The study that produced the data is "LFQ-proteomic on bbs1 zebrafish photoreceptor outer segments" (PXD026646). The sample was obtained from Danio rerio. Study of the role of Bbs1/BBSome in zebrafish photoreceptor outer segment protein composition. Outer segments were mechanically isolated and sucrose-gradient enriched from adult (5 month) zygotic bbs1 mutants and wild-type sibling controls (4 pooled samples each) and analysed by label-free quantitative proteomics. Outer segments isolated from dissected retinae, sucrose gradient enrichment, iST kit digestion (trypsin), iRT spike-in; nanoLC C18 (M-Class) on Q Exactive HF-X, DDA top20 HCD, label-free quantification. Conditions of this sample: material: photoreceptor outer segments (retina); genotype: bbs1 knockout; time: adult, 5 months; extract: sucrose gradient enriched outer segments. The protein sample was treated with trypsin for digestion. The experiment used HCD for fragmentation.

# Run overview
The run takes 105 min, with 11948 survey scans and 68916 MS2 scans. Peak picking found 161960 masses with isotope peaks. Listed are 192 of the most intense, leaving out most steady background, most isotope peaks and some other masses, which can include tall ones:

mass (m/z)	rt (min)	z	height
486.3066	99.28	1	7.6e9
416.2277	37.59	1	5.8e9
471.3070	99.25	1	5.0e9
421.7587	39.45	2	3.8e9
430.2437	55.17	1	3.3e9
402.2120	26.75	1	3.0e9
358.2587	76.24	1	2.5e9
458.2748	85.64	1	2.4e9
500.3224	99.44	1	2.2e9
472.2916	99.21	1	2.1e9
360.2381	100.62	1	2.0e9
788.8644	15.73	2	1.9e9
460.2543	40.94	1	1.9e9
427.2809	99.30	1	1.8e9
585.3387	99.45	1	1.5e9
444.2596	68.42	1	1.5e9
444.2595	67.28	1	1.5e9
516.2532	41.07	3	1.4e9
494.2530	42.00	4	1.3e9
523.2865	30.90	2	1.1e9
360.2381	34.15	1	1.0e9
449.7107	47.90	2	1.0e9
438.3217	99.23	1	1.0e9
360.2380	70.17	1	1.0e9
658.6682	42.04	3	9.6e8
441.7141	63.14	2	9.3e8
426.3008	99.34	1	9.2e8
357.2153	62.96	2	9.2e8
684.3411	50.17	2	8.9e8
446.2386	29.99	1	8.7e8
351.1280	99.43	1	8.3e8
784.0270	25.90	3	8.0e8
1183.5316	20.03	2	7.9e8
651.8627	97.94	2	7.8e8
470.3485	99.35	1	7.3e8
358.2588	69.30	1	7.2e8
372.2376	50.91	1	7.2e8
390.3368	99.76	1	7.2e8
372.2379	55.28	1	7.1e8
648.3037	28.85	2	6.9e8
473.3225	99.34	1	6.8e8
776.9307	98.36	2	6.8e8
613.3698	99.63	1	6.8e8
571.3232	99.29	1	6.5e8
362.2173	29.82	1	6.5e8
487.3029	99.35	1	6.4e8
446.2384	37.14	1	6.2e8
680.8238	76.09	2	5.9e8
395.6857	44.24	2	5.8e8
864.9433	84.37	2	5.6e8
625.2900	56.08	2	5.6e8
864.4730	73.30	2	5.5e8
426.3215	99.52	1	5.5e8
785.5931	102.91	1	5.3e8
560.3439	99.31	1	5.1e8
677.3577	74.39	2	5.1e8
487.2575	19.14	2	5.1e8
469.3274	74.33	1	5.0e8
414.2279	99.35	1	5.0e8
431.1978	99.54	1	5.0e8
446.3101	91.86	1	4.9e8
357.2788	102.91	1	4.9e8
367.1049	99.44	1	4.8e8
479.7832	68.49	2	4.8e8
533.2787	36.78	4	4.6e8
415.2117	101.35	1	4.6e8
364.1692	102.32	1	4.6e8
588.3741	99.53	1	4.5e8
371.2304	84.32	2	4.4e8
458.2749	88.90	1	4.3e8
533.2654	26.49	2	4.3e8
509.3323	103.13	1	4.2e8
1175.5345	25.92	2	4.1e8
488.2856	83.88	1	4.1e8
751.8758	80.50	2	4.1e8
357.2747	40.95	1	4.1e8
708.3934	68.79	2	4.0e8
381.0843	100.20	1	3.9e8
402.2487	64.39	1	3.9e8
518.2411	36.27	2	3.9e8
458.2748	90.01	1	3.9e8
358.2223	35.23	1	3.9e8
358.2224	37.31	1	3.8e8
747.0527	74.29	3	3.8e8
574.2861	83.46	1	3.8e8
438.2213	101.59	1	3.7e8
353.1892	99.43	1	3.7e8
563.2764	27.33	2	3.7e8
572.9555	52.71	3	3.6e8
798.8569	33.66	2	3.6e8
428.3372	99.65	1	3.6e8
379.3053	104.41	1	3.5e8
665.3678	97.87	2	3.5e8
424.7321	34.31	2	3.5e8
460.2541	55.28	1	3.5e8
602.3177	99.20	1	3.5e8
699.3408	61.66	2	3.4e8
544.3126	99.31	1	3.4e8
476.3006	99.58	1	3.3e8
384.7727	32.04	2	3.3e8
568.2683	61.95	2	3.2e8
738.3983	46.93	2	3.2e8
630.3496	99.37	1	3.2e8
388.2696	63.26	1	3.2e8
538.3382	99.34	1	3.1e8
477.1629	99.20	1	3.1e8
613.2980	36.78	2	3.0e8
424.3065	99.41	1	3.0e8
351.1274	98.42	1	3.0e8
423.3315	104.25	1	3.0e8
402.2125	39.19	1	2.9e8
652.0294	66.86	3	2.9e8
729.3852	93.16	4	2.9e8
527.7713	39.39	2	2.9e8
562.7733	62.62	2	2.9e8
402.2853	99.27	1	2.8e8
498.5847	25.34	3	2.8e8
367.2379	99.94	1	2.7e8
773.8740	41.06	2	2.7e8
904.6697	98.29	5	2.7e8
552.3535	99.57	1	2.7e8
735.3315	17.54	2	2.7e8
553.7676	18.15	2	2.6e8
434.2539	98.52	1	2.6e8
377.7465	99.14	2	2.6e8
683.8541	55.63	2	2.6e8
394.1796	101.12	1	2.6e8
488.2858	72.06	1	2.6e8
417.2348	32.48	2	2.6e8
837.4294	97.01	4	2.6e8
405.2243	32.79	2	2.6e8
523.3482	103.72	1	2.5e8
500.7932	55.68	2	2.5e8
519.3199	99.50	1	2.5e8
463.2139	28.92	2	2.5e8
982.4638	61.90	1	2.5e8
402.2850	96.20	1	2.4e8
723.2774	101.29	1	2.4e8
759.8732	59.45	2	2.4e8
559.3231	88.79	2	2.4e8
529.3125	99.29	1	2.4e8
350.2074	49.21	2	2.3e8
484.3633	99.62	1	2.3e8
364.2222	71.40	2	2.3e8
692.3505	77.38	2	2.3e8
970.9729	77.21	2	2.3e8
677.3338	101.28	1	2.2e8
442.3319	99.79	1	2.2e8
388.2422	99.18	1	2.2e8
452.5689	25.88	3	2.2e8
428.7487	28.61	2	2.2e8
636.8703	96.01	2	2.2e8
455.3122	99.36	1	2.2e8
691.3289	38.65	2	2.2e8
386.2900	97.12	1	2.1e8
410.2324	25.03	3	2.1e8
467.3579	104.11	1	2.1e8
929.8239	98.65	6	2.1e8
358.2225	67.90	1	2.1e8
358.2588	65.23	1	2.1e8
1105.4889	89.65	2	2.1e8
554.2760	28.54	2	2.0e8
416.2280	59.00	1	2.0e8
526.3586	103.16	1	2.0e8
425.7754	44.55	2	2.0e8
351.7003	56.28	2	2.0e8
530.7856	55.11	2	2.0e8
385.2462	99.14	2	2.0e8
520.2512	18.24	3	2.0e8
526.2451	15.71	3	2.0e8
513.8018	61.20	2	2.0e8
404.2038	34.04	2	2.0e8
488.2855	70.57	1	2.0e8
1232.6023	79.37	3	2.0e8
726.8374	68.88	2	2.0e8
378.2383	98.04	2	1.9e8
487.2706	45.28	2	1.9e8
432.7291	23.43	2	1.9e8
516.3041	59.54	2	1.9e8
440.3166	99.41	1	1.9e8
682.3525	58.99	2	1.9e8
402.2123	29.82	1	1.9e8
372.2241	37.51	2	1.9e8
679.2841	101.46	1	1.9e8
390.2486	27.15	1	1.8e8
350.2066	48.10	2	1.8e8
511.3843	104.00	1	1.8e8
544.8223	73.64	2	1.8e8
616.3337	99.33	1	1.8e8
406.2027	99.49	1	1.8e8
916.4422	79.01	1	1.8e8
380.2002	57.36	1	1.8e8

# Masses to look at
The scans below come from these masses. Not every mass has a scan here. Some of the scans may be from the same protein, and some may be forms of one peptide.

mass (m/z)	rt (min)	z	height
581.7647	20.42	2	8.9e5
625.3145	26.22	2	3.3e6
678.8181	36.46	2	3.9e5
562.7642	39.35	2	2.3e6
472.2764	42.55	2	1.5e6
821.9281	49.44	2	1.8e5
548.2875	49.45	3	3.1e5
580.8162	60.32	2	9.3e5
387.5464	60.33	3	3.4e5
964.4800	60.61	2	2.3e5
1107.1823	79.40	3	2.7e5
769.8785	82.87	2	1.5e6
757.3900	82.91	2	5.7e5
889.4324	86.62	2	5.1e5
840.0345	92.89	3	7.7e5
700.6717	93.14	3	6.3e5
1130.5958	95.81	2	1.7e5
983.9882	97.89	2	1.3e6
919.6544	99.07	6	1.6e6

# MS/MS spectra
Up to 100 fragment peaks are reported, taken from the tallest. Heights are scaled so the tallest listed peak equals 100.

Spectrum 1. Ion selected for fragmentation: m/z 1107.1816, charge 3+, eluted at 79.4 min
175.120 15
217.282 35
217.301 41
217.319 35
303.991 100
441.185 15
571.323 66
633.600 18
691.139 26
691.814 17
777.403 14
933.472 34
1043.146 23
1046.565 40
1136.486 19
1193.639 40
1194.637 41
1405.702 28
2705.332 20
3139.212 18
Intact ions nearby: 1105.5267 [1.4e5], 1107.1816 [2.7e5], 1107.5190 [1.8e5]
Candidates:
- RGELVSYQIFPDPEEEQQDQDQDPAEVR selected as M+2, 0.60
From: Protein LBH-like (si:ch1073-303d10.1, A0A0R4IXP5), if the peptide is right
Matched peaks: 175.120 y1, 571.323 y5, 1136.486 y19 2+, 933.472 b8, 1046.565 b9, 1193.639 b10, 1405.702 b12, 1194.637 b10 M+1

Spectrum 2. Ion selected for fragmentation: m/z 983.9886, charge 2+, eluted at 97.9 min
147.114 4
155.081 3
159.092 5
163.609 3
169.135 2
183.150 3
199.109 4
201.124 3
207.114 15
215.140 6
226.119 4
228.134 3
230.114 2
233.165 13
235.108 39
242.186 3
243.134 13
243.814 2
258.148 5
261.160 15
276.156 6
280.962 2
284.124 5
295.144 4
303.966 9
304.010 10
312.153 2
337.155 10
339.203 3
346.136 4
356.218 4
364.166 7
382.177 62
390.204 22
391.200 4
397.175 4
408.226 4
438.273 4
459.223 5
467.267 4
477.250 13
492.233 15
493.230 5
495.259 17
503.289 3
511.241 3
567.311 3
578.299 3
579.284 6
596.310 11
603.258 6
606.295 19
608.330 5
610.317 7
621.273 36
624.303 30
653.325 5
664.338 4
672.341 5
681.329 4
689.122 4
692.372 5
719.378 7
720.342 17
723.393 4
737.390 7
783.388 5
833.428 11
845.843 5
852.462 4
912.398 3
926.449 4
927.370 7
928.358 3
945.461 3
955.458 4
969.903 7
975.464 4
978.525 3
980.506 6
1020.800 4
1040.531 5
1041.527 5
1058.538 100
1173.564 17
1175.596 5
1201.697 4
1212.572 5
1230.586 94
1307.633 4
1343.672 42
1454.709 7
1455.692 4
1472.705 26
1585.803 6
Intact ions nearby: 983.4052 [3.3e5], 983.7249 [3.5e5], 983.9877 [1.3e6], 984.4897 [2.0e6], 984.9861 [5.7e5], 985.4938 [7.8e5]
Candidates:
- SFFLEIGDPQLVETDEK, 0.99
From: Sodium/calcium exchanger 1b isoform X2 (slc8a1b, A0AC58HNZ3)
Matched peaks: 147.114 y1, 276.156 y2, 492.233 y4, 621.273 y5, 720.342 y6, 833.428 y7, 1058.538 y9, 1173.564 y10, 1230.586 y11, 1343.672 y12, 672.341 y12 2+, 1472.705 y13, 1585.803 y14, 235.108 b2, 382.177 b3, 495.259 b4, 624.303 b5, 737.390 b6, 258.148 y2-H2O, 603.258 y5-H2O, 1040.531 y9-H2O, 1212.572 y11-H2O, 1454.709 y13-H2O, 1455.692 y13-NH3, 364.166 b3-H2O, 477.250 b4-H2O, 606.295 b5-H2O, 719.378 b6-H2O, 207.114 a2, 467.267 a4, 596.310 a5, 215.140 int LE-CO, 226.119 int PQ, 233.165 int FL-CO, 243.134 int LE, 261.160 int FL, 295.144 int FF, 339.203 int PQL, 356.218 int LEI, 390.204 int FLE, 408.226 int FFL, 438.273 int PQLV, 503.289 int FLEI, 567.311 int PQLVE, 1041.527 y9-H2O M+1

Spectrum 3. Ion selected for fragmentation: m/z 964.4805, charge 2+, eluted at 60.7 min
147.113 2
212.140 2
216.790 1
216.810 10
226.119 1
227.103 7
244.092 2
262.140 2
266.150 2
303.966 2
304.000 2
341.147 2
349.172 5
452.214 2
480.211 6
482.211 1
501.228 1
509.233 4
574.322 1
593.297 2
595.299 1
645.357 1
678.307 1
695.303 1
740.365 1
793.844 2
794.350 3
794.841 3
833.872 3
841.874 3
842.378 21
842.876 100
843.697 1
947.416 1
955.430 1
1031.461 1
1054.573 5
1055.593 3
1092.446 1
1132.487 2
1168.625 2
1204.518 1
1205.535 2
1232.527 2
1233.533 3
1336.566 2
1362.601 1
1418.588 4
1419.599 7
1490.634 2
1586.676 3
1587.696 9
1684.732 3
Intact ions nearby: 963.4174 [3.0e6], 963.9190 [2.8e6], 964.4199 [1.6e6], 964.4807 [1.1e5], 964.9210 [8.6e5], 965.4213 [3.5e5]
Candidates:
- VSDQAMQNPQALAALQDK, 0.90
From: Nucleosome assembly protein 1-like 4b isoform X1 (nap1l4b, A0AC58FZ21)
Matched peaks: 147.113 y1, 262.140 y2, 574.322 y5, 645.357 y6, 1054.573 y10, 1168.625 y11, 501.228 b5

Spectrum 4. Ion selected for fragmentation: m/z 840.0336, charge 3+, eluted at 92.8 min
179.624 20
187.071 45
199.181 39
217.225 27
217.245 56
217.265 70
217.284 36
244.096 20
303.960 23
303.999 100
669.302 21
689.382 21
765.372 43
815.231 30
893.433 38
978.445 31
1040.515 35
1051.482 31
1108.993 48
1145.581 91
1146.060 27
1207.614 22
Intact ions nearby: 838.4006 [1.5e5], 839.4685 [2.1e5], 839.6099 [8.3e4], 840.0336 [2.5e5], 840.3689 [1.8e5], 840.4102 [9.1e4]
Candidates:
- GGGEDFEDSHGFLEFQNDEIFK selected as M+1, 0.60
From: Sodium/calcium exchanger 1b isoform X2 (slc8a1b, A0AC58HNZ3), if the peptide is right
Matched peaks: 765.372 y6, 893.433 y7, 1040.515 y8, 1051.482 y17 2+, 1108.993 y18 2+

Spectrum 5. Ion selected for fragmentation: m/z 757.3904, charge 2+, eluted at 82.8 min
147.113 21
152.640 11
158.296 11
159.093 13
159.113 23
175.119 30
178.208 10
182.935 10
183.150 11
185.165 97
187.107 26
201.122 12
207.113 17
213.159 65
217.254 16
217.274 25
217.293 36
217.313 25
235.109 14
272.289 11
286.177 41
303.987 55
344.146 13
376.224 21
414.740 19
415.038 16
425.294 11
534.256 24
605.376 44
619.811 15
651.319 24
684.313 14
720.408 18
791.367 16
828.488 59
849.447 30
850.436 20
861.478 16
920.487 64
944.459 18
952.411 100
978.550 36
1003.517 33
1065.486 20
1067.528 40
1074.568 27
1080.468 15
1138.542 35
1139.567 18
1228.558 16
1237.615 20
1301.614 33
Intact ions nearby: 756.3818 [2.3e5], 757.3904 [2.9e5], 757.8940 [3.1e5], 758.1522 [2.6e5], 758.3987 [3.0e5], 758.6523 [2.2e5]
Candidates:
- VIYAM(+15.99)AEDGLLFR, 0.99
From: Solute carrier family 7 member 3a (slc7a3a, F1R9X0)
Matched peaks: 175.119 y1, 605.376 y5, 720.408 y6, 849.447 y7, 920.487 y8, 1067.528 y9, 534.256 y9 2+, 1138.542 y10, 1301.614 y11, 651.319 y11 2+, 213.159 b2, 376.224 b3, 1003.517 y9-CH4SO, 1237.615 y11-CH4SO, 185.165 a2

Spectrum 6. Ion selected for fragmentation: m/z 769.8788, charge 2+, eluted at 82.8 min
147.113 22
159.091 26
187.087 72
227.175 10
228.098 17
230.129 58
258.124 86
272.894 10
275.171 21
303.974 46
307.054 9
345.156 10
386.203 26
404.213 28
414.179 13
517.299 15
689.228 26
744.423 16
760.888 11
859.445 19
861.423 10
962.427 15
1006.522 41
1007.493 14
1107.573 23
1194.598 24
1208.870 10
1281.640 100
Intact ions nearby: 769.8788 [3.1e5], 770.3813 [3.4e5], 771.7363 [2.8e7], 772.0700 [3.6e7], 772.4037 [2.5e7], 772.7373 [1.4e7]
Candidates:
- AWSSTFDNLIEQK, 0.99
From: Solute carrier family 7 member 3a (slc7a3a, F1R9X0)
Matched peaks: 147.113 y1, 275.171 y2, 404.213 y3, 517.299 y4, 744.423 y6, 859.445 y7, 1006.522 y8, 1107.573 y9, 1194.598 y10, 1281.640 y11, 258.124 b2, 345.156 b3, 386.203 y3-H2O, 414.179 b4-H2O, 230.129 a2, 227.175 int LI, 159.091 Imm-W

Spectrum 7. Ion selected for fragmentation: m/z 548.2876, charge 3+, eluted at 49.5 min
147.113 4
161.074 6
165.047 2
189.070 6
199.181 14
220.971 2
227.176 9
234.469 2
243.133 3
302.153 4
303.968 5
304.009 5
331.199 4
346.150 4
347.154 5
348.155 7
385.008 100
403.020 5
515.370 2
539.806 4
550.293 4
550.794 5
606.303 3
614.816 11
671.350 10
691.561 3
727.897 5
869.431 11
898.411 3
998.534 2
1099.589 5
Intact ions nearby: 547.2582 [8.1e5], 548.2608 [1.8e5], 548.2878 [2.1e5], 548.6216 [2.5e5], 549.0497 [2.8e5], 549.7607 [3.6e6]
Candidates:
- GMIIETEGDRPLPSK, 0.99
From: Sodium/calcium exchanger 1b isoform X2 (slc8a1b, A0AC58HNZ3)
Matched peaks: 147.113 y1, 331.199 y3, 998.534 y9, 1099.589 y10, 550.293 y10 2+, 614.816 y11 2+, 671.350 y12 2+, 727.897 y13 2+, 189.070 b2, 302.153 b3, 606.303 y11-NH3 2+, 161.074 a2, 550.794 y10 2+ M+1

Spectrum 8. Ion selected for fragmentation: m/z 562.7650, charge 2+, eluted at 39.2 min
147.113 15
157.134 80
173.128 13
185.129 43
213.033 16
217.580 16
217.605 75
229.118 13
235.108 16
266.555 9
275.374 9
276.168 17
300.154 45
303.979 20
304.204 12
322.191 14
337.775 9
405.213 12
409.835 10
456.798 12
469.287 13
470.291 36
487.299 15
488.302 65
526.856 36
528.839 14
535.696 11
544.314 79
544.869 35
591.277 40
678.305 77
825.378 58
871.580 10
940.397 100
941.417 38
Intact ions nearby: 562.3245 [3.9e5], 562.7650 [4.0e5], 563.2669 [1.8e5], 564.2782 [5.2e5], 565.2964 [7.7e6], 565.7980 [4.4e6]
Candidates:
- ALDFSGEETR, 0.99
From: Solute carrier family 7 member 3a (slc7a3a, F1R9X0)
Matched peaks: 276.168 y2, 405.213 y3, 678.305 y6, 825.378 y7, 940.397 y8, 185.129 b2, 300.154 b3, 591.277 b6, 157.134 a2, 229.118 int LD, 235.108 int FS

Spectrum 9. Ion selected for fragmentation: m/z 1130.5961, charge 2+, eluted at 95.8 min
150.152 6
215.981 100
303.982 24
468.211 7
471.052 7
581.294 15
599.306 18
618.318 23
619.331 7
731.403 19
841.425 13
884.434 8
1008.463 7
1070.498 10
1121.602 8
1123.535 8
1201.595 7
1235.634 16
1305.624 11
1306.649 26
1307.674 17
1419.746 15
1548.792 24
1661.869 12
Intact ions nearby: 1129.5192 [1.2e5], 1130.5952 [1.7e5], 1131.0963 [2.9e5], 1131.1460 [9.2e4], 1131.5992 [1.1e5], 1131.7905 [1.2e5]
Candidates:
- EVEQLIELANYQVLSQQQK, 0.90
From: Sodium/calcium exchanger 1b isoform X2 (slc8a1b, A0AC58HNZ3)
Matched peaks: 618.318 y5, 731.403 y6, 1121.602 y9, 1235.634 y10, 1419.746 y12, 1548.792 y13, 1661.869 y14, 599.306 b5, 841.425 b7, 468.211 b4-H2O, 581.294 b5-H2O

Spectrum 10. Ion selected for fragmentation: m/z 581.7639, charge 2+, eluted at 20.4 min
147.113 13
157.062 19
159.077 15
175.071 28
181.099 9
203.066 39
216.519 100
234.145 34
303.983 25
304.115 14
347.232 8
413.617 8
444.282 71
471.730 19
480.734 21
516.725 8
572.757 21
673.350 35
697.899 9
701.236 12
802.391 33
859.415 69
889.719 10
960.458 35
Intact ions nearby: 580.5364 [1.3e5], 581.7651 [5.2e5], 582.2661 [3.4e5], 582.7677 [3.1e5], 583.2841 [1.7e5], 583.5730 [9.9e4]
Candidates:
- SDTGENDPISK, 0.99
From: Sodium/calcium exchanger 1b isoform X2 (slc8a1b, A0AC58HNZ3)
Matched peaks: 147.113 y1, 234.145 y2, 347.232 y3, 444.282 y4, 673.350 y6, 802.391 y7, 859.415 y8, 960.458 y9, 480.734 y9 2+, 203.066 b2, 304.115 b3, 471.730 y9-H2O 2+, 701.236 b7-H2O, 175.071 a2, 572.757 prec-H2O 2+, 159.077 int TG

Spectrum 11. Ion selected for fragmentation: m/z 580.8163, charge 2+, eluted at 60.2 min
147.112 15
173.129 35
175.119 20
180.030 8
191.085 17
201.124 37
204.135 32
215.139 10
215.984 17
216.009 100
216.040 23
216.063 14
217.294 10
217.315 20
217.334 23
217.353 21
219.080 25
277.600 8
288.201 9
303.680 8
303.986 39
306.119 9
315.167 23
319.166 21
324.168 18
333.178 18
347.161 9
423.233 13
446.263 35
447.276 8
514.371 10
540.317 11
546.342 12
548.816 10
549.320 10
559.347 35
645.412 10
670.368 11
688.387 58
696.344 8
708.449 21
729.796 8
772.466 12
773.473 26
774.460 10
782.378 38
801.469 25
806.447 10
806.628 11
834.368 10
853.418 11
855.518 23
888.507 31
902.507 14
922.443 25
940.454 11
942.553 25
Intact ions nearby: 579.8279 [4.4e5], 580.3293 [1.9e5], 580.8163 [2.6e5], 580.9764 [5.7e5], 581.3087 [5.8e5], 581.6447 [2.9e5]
Candidates:
- M(+15.99)ASFGHILLR, 0.90
From: Solute carrier family 7 member 3a (slc7a3a, F1R9X0)
Matched peaks: 175.119 y1, 288.201 y2, 514.371 y4, 708.449 y6, 855.518 y7, 942.553 y8, 219.080 b2, 696.344 b7-CH4SO, 191.085 a2, 548.816 prec-CH4SO 2+, 549.320 prec-CH4SO 2+ M+1
Probably mixed in: VSHVSTGGGASLELLEGK, 3+, precursor 580.98. Ions: 147.112 y1, 204.135 y2, 324.168 b3, 333.178 y3, 423.233 b4, 446.263 y4, 559.347 y5, 688.387 y6, 782.378 b9, 801.469 y7, 853.418 b10, 888.507 y8, 940.454 b11

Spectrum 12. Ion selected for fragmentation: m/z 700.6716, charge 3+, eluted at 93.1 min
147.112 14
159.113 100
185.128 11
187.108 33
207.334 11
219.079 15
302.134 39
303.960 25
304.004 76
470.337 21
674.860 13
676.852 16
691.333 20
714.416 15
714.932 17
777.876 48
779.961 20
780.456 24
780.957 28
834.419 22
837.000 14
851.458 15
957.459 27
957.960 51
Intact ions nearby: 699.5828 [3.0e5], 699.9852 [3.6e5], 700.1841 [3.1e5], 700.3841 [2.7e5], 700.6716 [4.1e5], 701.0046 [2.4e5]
Candidates:
- SVDMLSDMLQEHDEPILK, 0.99
From: Nucleosome assembly protein 1-like 4b isoform X1 (nap1l4b, A0AC58FZ21)
Matched peaks: 147.112 y1, 470.337 y4, 714.416 y6, 851.458 y7, 676.852 y11 2+, 777.876 y13 2+, 834.419 y14 2+, 957.459 y16 2+, 187.108 b2, 302.134 b3, 159.113 a2, 957.960 y16 2+ M+1

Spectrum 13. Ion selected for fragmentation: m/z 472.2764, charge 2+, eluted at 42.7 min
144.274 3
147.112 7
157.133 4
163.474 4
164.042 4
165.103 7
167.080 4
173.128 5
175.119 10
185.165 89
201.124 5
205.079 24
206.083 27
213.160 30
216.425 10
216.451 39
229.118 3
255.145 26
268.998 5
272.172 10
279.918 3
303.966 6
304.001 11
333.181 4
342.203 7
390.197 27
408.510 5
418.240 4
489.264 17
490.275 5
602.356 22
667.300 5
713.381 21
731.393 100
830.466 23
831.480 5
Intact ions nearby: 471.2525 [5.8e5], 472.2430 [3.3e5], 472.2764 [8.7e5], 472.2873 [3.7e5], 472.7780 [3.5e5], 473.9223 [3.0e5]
Candidates:
- LVELVGGEK, 0.99
From: Solute carrier family 7 member 3a (slc7a3a, F1R9X0)
Matched peaks: 147.112 y1, 333.181 y3, 390.197 y4, 489.264 y5, 602.356 y6, 731.393 y7, 830.466 y8, 213.160 b2, 342.203 b3, 713.381 y7-H2O, 185.165 a2, 201.124 int VE-CO, 229.118 int VE

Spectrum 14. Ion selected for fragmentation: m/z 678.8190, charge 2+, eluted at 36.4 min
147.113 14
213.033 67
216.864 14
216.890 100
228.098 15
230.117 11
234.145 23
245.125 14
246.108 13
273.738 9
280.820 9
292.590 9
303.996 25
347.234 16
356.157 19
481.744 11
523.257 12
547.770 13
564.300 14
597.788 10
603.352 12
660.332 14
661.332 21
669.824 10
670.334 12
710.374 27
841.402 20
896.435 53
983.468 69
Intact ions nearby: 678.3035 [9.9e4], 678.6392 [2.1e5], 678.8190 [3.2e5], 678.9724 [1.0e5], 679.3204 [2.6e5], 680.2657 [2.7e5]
Candidates:
- SGTQSGEFTDLSK, 0.99
From: Tbcb protein (tbcb, Q803K6)
Matched peaks: 147.113 y1, 234.145 y2, 347.234 y3, 710.374 y6, 896.435 y8, 983.468 y9, 246.108 b3, 597.788 y11-H2O 2+, 228.098 b3-H2O, 356.157 b4-H2O

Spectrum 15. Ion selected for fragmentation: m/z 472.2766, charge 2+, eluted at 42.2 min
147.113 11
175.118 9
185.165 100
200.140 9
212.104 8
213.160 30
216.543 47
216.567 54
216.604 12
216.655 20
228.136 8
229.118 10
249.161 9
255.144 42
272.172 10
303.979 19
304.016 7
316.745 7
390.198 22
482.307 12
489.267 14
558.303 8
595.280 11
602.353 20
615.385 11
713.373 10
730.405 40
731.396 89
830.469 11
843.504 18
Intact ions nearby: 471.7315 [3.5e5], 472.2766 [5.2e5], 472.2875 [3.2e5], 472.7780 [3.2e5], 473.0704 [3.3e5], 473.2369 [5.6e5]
The same precursor as scan 13. Recurring here: scan 13's b2, y1, y4, y5, y6, y7 and y8.
Candidates:
- LVELVGGEK, 0.99
From: Solute carrier family 7 member 3a (slc7a3a, F1R9X0)
Matched peaks: 147.113 y1, 390.198 y4, 489.267 y5, 602.353 y6, 731.396 y7, 830.469 y8, 213.160 b2, 185.165 a2, 229.118 int VE

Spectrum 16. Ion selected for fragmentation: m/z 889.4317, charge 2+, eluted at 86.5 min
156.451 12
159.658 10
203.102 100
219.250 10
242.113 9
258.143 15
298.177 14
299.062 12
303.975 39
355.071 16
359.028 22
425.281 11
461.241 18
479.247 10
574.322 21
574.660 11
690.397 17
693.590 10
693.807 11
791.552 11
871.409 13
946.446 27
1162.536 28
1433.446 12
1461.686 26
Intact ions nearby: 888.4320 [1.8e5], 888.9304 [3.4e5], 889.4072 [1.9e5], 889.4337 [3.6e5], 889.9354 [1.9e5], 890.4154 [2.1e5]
Candidates:
- SPIYLGGEESEIEGISP selected as M+1, 0.90
From: Solute carrier family 7 member 3a (slc7a3a, F1R9X0)
Matched peaks: 203.102 y2, 298.177 b3, 461.241 b4, 574.322 b5, 946.446 b9, 1162.536 b11, 1461.686 b14, 258.143 int GIS

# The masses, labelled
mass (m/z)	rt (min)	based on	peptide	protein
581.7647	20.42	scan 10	SDTGENDPISK	slc8a1b
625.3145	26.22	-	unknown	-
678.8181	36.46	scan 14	SGTQSGEFTDLSK	tbcb
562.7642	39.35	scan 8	ALDFSGEETR	slc7a3a
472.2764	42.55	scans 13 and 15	LVELVGGEK	slc7a3a
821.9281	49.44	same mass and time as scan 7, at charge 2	GMIIETEGDRPLPSK	slc8a1b
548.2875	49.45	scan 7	GMIIETEGDRPLPSK	slc8a1b
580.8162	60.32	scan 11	M(+15.99)ASFGHILLR	slc7a3a
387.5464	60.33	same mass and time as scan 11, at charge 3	M(+15.99)ASFGHILLR	slc7a3a
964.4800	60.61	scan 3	VSDQAMQNPQALAALQDK	nap1l4b
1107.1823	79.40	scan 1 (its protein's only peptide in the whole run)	RGELVSYQIFPDPEEEQQDQDQDPAEVR selected as M+2 (uncertain)	Protein LBH-like (A0A0R4IXP5), if the peptide is right (rests on one peptide)
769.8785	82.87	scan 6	AWSSTFDNLIEQK	slc7a3a
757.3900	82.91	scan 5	VIYAM(+15.99)AEDGLLFR	slc7a3a
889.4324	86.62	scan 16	SPIYLGGEESEIEGISP selected as M+1	slc7a3a
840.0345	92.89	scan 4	GGGEDFEDSHGFLEFQNDEIFK selected as M+1 (uncertain)	slc8a1b, if the peptide is right
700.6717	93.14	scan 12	SVDMLSDMLQEHDEPILK	nap1l4b
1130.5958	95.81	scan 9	EVEQLIELANYQVLSQQQK	slc8a1b
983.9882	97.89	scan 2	SFFLEIGDPQLVETDEK	slc8a1b
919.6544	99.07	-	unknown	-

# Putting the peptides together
- Scans 2, 7, 9 and 10: 4 peptides of Sodium/calcium exchanger 1b isoform X2 (slc8a1b, A0AC58HNZ3). These scans cover residues 277-291, 346-364, 403-413 and 626-642 of its 942 residues. Scan 4 may belong here too.
- Scans 3 and 12: 2 peptides of Nucleosome assembly protein 1-like 4b isoform X1 (nap1l4b, A0AC58FZ21). These scans cover residues 26-43 and 166-183 of its 382 residues.
- Scans 5, 6, 8, 11, 13, 15 and 16: 6 peptides of Solute carrier family 7 member 3a (slc7a3a, F1R9X0). These scans cover residues 5-14, 17-26, 130-142, 359-371, 444-452 and 628-644 of its 644 residues.